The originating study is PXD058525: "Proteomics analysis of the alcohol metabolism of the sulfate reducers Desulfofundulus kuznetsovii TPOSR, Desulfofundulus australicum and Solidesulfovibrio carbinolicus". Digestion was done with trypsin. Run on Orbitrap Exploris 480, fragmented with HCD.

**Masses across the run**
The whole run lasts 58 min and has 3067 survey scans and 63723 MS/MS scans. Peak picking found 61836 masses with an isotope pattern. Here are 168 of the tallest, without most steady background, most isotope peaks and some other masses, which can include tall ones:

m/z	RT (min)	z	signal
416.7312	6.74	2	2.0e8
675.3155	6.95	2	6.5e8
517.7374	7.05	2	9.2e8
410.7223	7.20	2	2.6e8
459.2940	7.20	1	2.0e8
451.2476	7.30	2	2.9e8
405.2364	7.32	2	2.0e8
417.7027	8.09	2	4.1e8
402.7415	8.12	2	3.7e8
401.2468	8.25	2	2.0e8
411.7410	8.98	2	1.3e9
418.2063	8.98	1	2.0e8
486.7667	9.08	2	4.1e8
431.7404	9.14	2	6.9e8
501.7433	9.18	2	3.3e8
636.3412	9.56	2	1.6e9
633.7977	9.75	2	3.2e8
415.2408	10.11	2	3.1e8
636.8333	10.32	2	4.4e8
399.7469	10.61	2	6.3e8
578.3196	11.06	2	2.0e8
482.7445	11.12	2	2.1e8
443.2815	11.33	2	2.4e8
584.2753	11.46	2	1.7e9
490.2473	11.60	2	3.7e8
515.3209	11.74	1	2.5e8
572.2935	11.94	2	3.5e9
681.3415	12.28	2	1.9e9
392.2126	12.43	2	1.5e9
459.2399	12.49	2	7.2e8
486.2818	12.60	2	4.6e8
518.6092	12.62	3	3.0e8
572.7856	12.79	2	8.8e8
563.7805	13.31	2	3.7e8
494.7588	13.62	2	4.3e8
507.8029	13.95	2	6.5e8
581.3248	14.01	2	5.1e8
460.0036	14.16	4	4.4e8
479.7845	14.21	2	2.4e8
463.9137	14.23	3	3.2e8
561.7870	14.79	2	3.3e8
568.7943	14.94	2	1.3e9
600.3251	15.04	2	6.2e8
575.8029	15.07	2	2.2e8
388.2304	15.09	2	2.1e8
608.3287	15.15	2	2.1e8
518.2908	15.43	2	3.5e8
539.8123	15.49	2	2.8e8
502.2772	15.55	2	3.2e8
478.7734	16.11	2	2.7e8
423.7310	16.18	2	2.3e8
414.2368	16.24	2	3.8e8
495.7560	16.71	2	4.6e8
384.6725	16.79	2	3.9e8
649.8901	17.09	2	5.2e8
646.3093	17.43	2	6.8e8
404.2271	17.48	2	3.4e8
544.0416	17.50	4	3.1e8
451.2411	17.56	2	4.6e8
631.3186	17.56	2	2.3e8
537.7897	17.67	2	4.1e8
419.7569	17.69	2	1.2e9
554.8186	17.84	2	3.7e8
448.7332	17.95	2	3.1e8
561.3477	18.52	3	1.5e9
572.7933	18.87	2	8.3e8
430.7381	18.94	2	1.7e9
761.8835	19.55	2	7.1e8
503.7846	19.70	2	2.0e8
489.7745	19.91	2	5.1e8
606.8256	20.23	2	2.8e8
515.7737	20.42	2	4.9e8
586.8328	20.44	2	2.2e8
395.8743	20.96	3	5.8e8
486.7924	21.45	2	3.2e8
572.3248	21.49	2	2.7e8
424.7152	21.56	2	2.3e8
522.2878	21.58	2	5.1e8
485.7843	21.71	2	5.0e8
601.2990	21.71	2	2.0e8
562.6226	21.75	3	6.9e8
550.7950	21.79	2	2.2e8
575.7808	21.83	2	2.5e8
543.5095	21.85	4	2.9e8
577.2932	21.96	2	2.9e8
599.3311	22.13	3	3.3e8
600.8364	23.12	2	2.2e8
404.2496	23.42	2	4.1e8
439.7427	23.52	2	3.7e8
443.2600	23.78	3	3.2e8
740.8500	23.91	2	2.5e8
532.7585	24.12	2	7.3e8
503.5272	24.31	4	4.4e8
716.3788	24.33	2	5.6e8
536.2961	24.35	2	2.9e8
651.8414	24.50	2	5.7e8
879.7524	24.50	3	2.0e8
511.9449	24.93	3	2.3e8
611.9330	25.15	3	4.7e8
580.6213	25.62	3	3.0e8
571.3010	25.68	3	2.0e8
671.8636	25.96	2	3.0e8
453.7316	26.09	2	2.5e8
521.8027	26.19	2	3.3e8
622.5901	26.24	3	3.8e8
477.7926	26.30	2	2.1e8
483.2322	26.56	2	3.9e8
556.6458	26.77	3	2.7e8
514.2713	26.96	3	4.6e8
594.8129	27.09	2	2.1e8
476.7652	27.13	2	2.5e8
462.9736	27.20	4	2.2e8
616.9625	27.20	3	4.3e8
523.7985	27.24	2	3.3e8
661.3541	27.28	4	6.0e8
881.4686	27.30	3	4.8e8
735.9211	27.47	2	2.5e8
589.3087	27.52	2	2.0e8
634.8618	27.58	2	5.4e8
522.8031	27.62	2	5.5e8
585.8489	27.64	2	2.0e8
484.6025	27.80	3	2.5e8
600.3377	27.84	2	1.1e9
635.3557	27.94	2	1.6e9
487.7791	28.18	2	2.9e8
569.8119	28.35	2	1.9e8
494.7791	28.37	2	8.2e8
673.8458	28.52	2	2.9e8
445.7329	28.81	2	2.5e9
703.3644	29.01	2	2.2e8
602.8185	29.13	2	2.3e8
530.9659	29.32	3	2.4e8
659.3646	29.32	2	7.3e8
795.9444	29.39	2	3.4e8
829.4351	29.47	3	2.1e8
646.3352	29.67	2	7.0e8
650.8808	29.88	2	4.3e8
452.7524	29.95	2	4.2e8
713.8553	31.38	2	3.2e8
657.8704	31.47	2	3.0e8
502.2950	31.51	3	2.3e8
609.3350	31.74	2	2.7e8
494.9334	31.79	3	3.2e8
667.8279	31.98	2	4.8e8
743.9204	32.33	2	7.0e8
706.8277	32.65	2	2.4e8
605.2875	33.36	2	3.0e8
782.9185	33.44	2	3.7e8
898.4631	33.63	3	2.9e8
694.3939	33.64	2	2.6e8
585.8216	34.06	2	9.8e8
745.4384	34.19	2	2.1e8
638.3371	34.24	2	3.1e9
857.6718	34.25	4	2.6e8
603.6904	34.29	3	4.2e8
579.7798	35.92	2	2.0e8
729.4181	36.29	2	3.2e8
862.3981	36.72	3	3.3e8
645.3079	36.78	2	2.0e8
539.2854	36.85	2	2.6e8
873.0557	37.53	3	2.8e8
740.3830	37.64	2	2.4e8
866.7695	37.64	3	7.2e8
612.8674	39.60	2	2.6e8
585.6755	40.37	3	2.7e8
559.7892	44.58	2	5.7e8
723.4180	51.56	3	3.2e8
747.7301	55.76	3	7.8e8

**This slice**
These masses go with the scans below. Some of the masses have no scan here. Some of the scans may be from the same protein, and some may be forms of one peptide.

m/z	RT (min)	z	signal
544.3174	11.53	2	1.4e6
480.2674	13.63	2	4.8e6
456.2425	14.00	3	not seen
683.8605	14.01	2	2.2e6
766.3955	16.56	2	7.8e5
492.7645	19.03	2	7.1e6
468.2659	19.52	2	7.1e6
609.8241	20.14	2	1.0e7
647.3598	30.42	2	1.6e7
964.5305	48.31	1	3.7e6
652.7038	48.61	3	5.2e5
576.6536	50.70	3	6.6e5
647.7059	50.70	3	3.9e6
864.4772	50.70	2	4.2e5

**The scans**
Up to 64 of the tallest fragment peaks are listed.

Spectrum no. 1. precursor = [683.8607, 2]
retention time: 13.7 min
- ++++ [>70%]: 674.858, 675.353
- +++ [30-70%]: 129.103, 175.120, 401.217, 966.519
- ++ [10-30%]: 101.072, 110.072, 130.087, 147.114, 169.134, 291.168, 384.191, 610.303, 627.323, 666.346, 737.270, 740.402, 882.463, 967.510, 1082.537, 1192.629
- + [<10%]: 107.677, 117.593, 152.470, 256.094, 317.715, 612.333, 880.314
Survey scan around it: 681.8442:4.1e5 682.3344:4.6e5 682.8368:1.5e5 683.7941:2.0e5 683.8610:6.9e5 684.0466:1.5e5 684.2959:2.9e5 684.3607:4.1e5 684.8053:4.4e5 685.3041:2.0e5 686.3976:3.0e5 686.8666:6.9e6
Peak assignments:
* 175.120 = y1 +R
* 401.217 = y3 +PE
* 882.463 = y8
* 1082.537 = y10 +AE
* 627.323 = b6
* 740.402 = b7 +I
* 966.519 = b9 +PE
* 384.191 = y3-NH3
* 610.303 = b6-NH3
* 101.072 = a1
* 674.858 = prec-H2O²⁺
* 675.353 = prec-NH3²⁺
Candidate: QRAEAAIPEPER (very strong, 99%)
Protein: Chemotaxis protein CheV (C3Y92_00410, A0A4P6HHG0, Solidesulfovibrio carbinolicus)

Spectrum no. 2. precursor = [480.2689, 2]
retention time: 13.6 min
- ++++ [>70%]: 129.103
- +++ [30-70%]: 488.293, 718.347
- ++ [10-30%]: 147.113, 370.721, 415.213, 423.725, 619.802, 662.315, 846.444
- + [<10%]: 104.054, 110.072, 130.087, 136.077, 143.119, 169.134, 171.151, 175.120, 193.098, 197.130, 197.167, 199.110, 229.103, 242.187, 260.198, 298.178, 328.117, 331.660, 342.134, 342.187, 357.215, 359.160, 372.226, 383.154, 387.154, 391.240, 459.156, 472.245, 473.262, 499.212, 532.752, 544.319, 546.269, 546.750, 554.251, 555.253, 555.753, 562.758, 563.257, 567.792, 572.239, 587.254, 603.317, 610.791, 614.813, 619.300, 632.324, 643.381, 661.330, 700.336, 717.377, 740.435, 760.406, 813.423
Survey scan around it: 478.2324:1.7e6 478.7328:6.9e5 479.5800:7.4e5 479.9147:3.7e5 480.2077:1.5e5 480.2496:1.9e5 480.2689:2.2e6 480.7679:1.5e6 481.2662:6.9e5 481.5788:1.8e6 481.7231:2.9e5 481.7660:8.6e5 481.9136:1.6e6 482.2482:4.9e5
Peak assignments:
* 147.113 = y1 +K
* 260.198 = y2 +L
* 391.240 = y3 +M
* 488.293 = y4 +P
* 603.317 = y5 +D
* 718.347 = y6 +D
* 846.444 = y7 +K
* 423.725 = y7²⁺
* 242.187 = b2 +IK
* 357.215 = b3 +D
* 472.245 = b4 +D
* 700.336 = b6 +PM
* 813.423 = b7 +L
* 129.103 = y1-H2O
* 130.087 = y1-NH3
* 415.213 = y7-NH3²⁺
* 229.103 = int(PM)
* 328.117 = int(DDP)
* 342.187 = int(PML)
* 359.160 = int(KDD)
* 459.156 = int(DDPM)
* 104.054 = imm(M)
Candidate: IKDDPMLK (very strong, 99%)
Protein: Chemotaxis protein CheV (C3Y92_00410, A0A4P6HHG0, Solidesulfovibrio carbinolicus)

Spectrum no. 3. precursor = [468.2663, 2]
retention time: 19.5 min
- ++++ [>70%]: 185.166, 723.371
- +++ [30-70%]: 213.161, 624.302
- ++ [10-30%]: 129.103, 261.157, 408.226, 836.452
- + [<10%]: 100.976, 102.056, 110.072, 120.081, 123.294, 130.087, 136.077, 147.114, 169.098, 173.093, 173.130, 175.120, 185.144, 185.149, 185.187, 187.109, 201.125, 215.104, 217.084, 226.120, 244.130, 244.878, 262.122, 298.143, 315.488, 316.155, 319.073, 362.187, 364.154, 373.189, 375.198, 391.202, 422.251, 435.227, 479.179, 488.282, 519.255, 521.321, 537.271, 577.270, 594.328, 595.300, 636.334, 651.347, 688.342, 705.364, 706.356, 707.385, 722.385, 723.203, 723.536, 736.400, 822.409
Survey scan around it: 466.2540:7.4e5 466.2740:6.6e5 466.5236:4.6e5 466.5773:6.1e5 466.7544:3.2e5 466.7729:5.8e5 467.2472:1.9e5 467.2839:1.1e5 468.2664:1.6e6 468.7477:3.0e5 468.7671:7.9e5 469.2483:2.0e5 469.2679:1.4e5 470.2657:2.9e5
Peak assignments:
* 147.114 = y1 +K
* 261.157 = y2 +N
* 408.226 = y3 +F
* 537.271 = y4 +E
* 624.302 = y5 +S
* 723.371 = y6 +V
* 362.187 = y6²⁺
* 836.452 = y7 +I
* 213.161 = b2 +VI
* 129.103 = y1-H2O
* 130.087 = y1-NH3
* 244.130 = y2-NH3
* 391.202 = y3-NH3
* 519.255 = y4-H2O
* 705.364 = y6-H2O
* 185.166 = a2
* 169.098 = int(VS-H2O)
* 187.109 = int(VS)
* 217.084 = int(SE)
* 262.122 = int(FN)
* 364.154 = int(SEF)
* 102.056 = imm(E)
* 120.081 = imm(F)
Candidate: VIVSEFNK (very strong, 99%)
Protein: Chemotaxis protein CheV (C3Y92_00410, A0A4P6HHG0, Solidesulfovibrio carbinolicus)

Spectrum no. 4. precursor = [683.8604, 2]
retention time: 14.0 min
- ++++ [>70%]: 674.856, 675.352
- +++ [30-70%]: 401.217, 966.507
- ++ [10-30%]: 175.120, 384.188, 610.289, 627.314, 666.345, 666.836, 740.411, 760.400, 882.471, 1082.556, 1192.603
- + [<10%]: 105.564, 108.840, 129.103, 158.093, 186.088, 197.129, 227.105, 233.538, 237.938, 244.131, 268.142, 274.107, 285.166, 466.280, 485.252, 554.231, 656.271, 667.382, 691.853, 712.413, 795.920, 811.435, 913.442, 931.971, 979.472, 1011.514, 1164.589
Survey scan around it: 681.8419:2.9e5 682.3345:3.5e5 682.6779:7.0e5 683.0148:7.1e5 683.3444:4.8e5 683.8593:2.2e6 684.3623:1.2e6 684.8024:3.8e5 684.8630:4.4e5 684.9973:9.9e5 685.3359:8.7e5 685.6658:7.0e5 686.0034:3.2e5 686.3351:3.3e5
Same precursor as scan 1 and at about the same time. Shared peaks include scan 1's b7, b9, y1, y3, y8 and y10.
Peak assignments:
* 175.120 = y1 +R
* 401.217 = y3 +PE
* 811.435 = y7
* 882.471 = y8 +A
* 1011.514 = y9 +E
* 1082.556 = y10 +A
* 285.166 = b2 +QR
* 485.252 = b4 +AE
* 740.411 = b7 +AAI
* 966.507 = b9 +PE
* 1192.603 = b11 +PE
* 158.093 = y1-NH3
* 384.188 = y3-NH3
* 268.142 = b2-NH3
* 712.413 = a7
* 674.856 = prec-H2O²⁺
* 675.352 = prec-NH3²⁺
* 227.105 = int(PE)
Candidate: QRAEAAIPEPER (very strong, 99%)
Protein: Chemotaxis protein CheV (C3Y92_00410, A0A4P6HHG0, Solidesulfovibrio carbinolicus)

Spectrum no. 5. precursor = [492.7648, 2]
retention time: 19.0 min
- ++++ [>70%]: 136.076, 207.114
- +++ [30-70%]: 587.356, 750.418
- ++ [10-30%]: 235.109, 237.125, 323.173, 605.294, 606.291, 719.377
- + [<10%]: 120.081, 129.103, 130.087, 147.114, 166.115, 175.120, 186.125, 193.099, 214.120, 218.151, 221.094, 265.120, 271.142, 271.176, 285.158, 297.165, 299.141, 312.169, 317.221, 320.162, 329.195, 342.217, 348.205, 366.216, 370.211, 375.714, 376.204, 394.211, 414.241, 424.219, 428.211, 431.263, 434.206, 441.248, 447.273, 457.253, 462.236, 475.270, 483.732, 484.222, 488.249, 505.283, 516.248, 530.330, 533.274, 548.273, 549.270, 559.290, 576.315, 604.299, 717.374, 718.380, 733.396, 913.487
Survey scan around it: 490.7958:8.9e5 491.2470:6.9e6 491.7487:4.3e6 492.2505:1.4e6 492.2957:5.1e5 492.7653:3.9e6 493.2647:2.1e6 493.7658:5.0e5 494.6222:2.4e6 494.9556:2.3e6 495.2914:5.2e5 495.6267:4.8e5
Peak assignments:
* 147.114 = y1 +K
* 218.151 = y2 +A
* 317.221 = y3 +V
* 431.263 = y4 +N
* 530.330 = y5 +V
* 587.356 = y6 +G
* 750.418 = y7 +Y
* 375.714 = y7²⁺
* 913.487 = y8 +Y
* 457.253 = y8²⁺
* 235.109 = b2 +AY
* 129.103 = y1-H2O
* 130.087 = y1-NH3
* 414.241 = y4-NH3
* 733.396 = y7-NH3
* 207.114 = a2
* 186.125 = int(VN-CO)
* 193.099 = int(YG-CO)
* 214.120 = int(VN)
* 221.094 = int(YG)
* 271.142 = int(GVN)
* 285.158 = int(NVA)
* 320.162 = int(YGV)
* 370.211 = int(GVNV)
* 434.206 = int(YGVN)
* 136.076 = imm(Y)
Candidate: AYYGVNVAK (very strong, 99%)
Protein: Chemotaxis protein CheV (C3Y92_00410, A0A4P6HHG0, Solidesulfovibrio carbinolicus)

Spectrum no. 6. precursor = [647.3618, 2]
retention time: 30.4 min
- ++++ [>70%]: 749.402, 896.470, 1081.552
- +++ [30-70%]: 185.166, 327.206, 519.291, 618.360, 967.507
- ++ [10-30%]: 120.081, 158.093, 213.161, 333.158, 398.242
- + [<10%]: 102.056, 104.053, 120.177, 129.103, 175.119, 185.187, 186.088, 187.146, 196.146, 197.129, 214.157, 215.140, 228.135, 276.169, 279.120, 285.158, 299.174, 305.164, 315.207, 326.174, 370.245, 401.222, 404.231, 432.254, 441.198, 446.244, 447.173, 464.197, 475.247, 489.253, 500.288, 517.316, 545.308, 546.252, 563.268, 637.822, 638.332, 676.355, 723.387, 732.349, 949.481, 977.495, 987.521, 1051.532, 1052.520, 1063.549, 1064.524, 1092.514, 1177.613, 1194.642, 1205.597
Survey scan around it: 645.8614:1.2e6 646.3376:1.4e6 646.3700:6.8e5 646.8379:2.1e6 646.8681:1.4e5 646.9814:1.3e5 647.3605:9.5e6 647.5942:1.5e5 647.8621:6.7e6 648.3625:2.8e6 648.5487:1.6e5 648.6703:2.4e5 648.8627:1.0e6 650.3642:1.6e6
Peak assignments:
* 175.119 = y1 +R
* 276.169 = y2 +T
* 432.254 = y4 +GV
* 519.291 = y5 +S
* 618.360 = y6 +V
* 749.402 = y7 +M
* 896.470 = y8 +F
* 967.507 = y9 +A
* 1081.552 = y10 +N
* 1194.642 = y11 +I
* 213.161 = b2 +VI
* 327.206 = b3 +N
* 398.242 = b4 +A
* 545.308 = b5 +F
* 676.355 = b6 +M
* 158.093 = y1-NH3
* 1063.549 = y10-H2O
* 1064.524 = y10-NH3
* 1177.613 = y11-NH3
* 185.166 = a2
* 370.245 = a4
* 517.316 = a5
* 186.088 = int(NA)
* 228.135 = int(IN)
* 279.120 = int(FM)
* 299.174 = int(INA)
* 333.158 = int(NAF)
* 446.244 = int(INAF)
* 464.197 = int(NAFM)
* 104.053 = imm(M)
* 120.081 = imm(F)
Candidate: VINAFMVSGVTR (strong, 90%)
Protein: Chemotaxis protein CheV (C3Y92_00410, A0A4P6HHG0, Solidesulfovibrio carbinolicus)

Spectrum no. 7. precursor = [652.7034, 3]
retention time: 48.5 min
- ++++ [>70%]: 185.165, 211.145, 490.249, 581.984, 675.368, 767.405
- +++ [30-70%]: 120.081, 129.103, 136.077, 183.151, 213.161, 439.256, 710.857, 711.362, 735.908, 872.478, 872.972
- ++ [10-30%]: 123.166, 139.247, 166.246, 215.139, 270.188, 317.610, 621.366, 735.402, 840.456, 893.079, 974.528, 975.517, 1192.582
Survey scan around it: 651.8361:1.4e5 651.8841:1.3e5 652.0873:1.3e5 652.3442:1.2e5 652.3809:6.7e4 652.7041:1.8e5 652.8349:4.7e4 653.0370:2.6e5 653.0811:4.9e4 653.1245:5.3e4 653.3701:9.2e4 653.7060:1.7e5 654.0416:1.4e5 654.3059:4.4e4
Peak assignments:
* 490.249 = y4
* 675.368 = y6 +GK
* 974.528 = y8 +WL
* 1192.582 = y10 +SM
* 710.857 = y12²⁺ +DL
* 767.405 = y13²⁺ +I
* 872.478 = y15²⁺ +PL
* 581.984 = y15³⁺
* 213.161 = b2 +VI
* 735.402 = y13-CH4SO²⁺
* 185.165 = a2
* 439.256 = int(PLID)
* 711.362 = y12²⁺ iso1
* 735.908 = y13-CH4SO²⁺ iso1
* 872.972 = y15²⁺ iso1
Candidate: VIPLIDLSMWLGKPM[Oxidation]AR (strong, 90%)
Protein: Chemotaxis protein CheV (C3Y92_00410, A0A4P6HHG0, Solidesulfovibrio carbinolicus)

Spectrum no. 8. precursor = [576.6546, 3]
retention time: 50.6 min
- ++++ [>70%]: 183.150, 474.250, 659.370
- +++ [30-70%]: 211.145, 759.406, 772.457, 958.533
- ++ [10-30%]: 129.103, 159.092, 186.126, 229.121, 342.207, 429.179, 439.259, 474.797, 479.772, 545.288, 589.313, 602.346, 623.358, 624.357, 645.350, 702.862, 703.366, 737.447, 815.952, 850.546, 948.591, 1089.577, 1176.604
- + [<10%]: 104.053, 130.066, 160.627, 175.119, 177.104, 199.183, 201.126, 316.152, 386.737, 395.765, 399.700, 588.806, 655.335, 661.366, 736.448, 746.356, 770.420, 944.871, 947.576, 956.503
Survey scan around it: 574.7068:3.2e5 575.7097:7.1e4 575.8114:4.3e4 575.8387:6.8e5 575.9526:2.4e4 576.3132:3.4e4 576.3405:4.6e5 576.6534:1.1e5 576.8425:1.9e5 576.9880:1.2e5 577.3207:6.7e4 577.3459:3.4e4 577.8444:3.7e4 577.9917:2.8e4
Peak assignments:
* 175.119 = y1 +R
* 474.250 = y4 +PMA
* 602.346 = y5 +K
* 659.370 = y6 +G
* 772.457 = y7 +L
* 958.533 = y8 +W
* 479.772 = y8²⁺
* 1089.577 = y9 +M
* 545.288 = y9²⁺
* 1176.604 = y10 +S
* 588.806 = y10²⁺
* 645.350 = y11²⁺ +L
* 702.862 = y12²⁺ +D
* 759.406 = y13²⁺ +I
* 815.952 = y14²⁺ +L
* 211.145 = b2 +PL
* 439.259 = b4 +ID
* 770.420 = b7 +LSM
* 956.503 = b8 +W
* 183.150 = a2
* 186.126 = int(GK)
* 201.126 = int(LS)
* 229.121 = int(ID)
* 316.152 = int(DLS)
* 342.207 = int(LID)
* 104.053 = imm(M)
* 159.092 = imm(W)
* 703.366 = y12²⁺ iso1
Candidate: PLIDLSMWLGKPMAR (very strong, 99%)
Protein: Chemotaxis protein CheV (C3Y92_00410, A0A4P6HHG0, Solidesulfovibrio carbinolicus)

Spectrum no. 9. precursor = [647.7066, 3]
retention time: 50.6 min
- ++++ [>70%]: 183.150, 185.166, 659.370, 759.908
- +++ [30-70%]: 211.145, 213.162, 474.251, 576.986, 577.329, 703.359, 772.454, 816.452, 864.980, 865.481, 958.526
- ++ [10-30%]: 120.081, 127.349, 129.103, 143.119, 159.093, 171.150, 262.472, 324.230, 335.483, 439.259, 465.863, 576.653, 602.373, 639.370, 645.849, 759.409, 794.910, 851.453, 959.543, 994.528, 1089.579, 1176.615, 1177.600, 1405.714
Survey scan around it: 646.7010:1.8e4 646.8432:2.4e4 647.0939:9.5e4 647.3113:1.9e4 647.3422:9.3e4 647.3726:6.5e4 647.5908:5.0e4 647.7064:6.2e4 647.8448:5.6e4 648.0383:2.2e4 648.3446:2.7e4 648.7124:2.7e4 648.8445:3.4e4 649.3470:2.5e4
Peak assignments:
* 474.251 = y4
* 659.370 = y6 +GK
* 772.454 = y7 +L
* 958.526 = y8 +W
* 1089.579 = y9 +M
* 1176.615 = y10 +S
* 759.409 = y13²⁺ +IDL
* 576.653 = y15³⁺ +PL
* 213.162 = b2 +VI
* 185.166 = a2
* 324.230 = int(IPL)
* 439.259 = int(PLID)
* 159.093 = imm(W)
* 576.986 = y15³⁺ iso1
* 759.908 = y13²⁺ iso1
Candidate: VIPLIDLSMWLGKPMAR as its M+1 isotope (very strong, 99%)
Protein: Chemotaxis protein CheV (C3Y92_00410, A0A4P6HHG0, Solidesulfovibrio carbinolicus)

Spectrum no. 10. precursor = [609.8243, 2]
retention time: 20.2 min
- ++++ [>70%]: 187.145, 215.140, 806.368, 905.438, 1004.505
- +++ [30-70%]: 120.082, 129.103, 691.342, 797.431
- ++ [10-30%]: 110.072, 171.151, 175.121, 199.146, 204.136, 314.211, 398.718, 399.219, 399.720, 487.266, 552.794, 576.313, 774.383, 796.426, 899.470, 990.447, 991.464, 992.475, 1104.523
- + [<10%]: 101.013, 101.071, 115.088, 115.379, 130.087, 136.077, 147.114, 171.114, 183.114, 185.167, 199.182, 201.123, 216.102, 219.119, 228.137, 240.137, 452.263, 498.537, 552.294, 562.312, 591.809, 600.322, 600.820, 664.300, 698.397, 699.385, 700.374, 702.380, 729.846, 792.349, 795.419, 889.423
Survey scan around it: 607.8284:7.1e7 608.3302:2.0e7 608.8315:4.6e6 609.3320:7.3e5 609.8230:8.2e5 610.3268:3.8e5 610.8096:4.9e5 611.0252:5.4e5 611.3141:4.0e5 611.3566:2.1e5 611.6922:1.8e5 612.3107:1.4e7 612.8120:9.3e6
Peak assignments:
* 175.121 = y1 +R
* 576.313 = y5
* 691.342 = y6 +D
* 806.368 = y7 +D
* 905.438 = y8 +V
* 1004.505 = y9 +V
* 215.140 = b2 +TL
* 314.211 = b3 +V
* 187.145 = a2
* 600.820 = prec-H2O²⁺
* 171.151 = int(VV-CO)
* 183.114 = int(SI-H2O)
* 199.146 = int(VV)
* 201.123 = int(SI)
Candidate: TLVVDDSNSIR (very strong, 99%)
Protein: Chemotaxis protein CheV (C3Y92_00410, A0A4P6HHG0, Solidesulfovibrio carbinolicus)

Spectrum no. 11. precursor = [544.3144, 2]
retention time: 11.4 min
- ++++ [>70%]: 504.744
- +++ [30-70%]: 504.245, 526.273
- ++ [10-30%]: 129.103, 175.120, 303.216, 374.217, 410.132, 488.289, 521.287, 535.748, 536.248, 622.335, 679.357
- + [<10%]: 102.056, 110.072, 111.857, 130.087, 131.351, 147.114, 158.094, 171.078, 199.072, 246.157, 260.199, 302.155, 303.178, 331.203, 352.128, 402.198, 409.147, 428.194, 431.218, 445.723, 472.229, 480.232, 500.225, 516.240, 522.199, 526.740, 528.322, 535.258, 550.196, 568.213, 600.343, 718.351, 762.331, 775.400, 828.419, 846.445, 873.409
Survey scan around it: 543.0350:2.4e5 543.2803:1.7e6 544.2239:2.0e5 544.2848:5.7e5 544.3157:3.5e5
Relative to scan 2, the neutral mass is about 128.09 Da heavier. Recurring here: scan 2's y1, y2, y4, y6 and y7. Shifted by that mass: scan 2's b4 to 600.343 (b5 here).
Peak assignments:
* 147.114 = y1 +K
* 260.199 = y2 +L
* 488.289 = y4 +PM
* 718.351 = y6 +DD
* 846.445 = y7 +K
* 600.343 = b5
* 129.103 = y1-H2O
* 130.087 = y1-NH3
* 374.217 = y3-NH3
Candidate: KIKDDPMLK (strong, 90%)
Protein: Chemotaxis protein CheV (C3Y92_00410, A0A4P6HHG0, Solidesulfovibrio carbinolicus)

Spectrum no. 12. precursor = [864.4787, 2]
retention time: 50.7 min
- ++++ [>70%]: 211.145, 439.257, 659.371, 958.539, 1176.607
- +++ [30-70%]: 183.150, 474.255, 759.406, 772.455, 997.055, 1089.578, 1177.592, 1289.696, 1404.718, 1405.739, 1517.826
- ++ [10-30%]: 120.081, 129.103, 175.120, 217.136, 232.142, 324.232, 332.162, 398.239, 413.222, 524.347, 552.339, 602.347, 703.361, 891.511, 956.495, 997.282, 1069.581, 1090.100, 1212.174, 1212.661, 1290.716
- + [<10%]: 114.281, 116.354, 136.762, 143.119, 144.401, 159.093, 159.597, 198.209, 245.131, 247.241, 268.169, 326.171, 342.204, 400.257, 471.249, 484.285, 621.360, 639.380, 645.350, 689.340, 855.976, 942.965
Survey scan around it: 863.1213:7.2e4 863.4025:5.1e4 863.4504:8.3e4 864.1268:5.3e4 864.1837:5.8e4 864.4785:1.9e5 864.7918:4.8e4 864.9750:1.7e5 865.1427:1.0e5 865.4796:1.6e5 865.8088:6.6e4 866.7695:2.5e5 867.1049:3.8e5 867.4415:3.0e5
The same neutral mass as scan 8, at another charge and at about the same time. The peaks in common include scan 8's y5, y6, y7, y8, y9, y10, y11²⁺ and y13²⁺.
Peak assignments:
* 175.120 = y1 +R
* 474.255 = y4 +PMA
* 602.347 = y5 +K
* 659.371 = y6 +G
* 772.455 = y7 +L
* 958.539 = y8 +W
* 1089.578 = y9 +M
* 1176.607 = y10 +S
* 1289.696 = y11 +L
* 645.350 = y11²⁺
* 1404.718 = y12 +D
* 759.406 = y13²⁺ +I
* 211.145 = b2 +PL
* 324.232 = b3 +I
* 439.257 = b4 +D
* 552.339 = b5 +L
* 639.380 = b6 +S
* 956.495 = b8 +MW
* 1069.581 = b9 +L
* 621.360 = b6-H2O
* 183.150 = a2
* 524.347 = a5
* 342.204 = int(LID)
* 159.093 = imm(W)
Candidate: PLIDLSMWLGKPMAR (very strong, 99%)
Protein: Chemotaxis protein CheV (C3Y92_00410, A0A4P6HHG0, Solidesulfovibrio carbinolicus)

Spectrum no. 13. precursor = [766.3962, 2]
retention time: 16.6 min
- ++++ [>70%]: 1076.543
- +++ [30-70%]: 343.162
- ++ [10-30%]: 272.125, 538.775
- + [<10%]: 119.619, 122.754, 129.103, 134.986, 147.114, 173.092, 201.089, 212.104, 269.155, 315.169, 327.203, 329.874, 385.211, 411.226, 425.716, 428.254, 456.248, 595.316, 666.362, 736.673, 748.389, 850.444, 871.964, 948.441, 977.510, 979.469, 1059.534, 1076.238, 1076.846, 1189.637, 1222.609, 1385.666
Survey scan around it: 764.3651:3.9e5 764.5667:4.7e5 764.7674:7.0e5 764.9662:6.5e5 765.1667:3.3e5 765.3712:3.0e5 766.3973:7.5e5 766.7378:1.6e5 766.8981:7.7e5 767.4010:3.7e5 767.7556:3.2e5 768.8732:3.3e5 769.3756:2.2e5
Peak assignments:
* 147.114 = y1 +K
* 850.444 = y7
* 1076.543 = y9 +PE
* 538.775 = y9²⁺
* 1189.637 = y10 +I
* 595.316 = y10²⁺
* 666.362 = y12²⁺ +AA
* 201.089 = b2 +AE
* 272.125 = b3 +A
* 343.162 = b4 +A
* 456.248 = b5 +I
* 1222.609 = b12
* 1385.666 = b13 +Y
* 129.103 = y1-H2O
* 173.092 = a2
* 315.169 = a4
* 428.254 = a5
* 385.211 = int(EAAI)
* 411.226 = int(AIPE)
Candidate: AEAAIPEPERSAYK (very strong, 99%)
Protein: Chemotaxis protein CheV (C3Y92_00410, A0A4P6HHG0, Solidesulfovibrio carbinolicus)

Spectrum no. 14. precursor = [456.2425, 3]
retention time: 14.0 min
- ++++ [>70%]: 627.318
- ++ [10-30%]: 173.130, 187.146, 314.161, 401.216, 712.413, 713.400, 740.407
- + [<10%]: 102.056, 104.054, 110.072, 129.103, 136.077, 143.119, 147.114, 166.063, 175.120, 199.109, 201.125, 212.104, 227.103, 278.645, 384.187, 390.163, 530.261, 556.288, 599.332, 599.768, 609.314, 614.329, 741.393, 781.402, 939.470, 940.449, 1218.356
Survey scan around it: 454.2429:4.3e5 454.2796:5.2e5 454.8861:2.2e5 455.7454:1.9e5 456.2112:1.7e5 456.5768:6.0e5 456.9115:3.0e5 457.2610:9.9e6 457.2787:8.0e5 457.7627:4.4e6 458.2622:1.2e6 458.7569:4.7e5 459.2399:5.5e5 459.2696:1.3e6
The same neutral mass as scan 4, in a different charge state and at about the same time. Recurring here: that scan's b7, y1 and y3.
Peak assignments:
* 175.120 = y1 +R
* 401.216 = y3 +PE
* 530.261 = y4 +E
* 556.288 = b5
* 278.645 = b5²⁺
* 627.318 = b6 +A
* 314.161 = b6²⁺
* 740.407 = b7 +I
* 384.187 = y3-NH3
* 609.314 = b6-H2O
* 599.332 = a6
* 712.413 = a7
* 199.109 = int(PE-CO)
* 227.103 = int(PE)
* 102.056 = imm(E)
Candidate: QRAEAAIPEPER (very strong, 99%)
Protein: Chemotaxis protein CheV (C3Y92_00410, A0A4P6HHG0, Solidesulfovibrio carbinolicus)

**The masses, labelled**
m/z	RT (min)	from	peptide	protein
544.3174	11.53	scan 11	KIKDDPMLK	Chemotaxis protein CheV (A0A4P6HHG0)
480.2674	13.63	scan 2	IKDDPMLK	Chemotaxis protein CheV (A0A4P6HHG0)
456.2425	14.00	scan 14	QRAEAAIPEPER	Chemotaxis protein CheV (A0A4P6HHG0)
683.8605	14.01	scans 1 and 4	QRAEAAIPEPER	Chemotaxis protein CheV (A0A4P6HHG0)
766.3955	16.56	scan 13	AEAAIPEPERSAYK	Chemotaxis protein CheV (A0A4P6HHG0)
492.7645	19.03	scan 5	AYYGVNVAK	Chemotaxis protein CheV (A0A4P6HHG0)
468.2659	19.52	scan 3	VIVSEFNK	Chemotaxis protein CheV (A0A4P6HHG0)
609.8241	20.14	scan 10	TLVVDDSNSIR	Chemotaxis protein CheV (A0A4P6HHG0)
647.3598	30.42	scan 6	VINAFMVSGVTR	Chemotaxis protein CheV (A0A4P6HHG0)
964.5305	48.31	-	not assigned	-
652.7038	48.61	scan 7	VIPLIDLSMWLGKPM[Oxidation]AR	Chemotaxis protein CheV (A0A4P6HHG0)
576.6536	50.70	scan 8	PLIDLSMWLGKPMAR	Chemotaxis protein CheV (A0A4P6HHG0)
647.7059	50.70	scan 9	VIPLIDLSMWLGKPMAR as its M+1 isotope	Chemotaxis protein CheV (A0A4P6HHG0)
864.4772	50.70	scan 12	PLIDLSMWLGKPMAR	Chemotaxis protein CheV (A0A4P6HHG0)

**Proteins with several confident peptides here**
- Scans 1, 2, 3, 4, 5, 6, 7, 8, 9, 10, 11, 12, 13 and 14: 10 peptides of Chemotaxis protein CheV (C3Y92_00410, A0A4P6HHG0, Solidesulfovibrio carbinolicus). These scans cover residues 35-43, 74-90, 96-115, 173-199 and 264-272 of its 320 residues.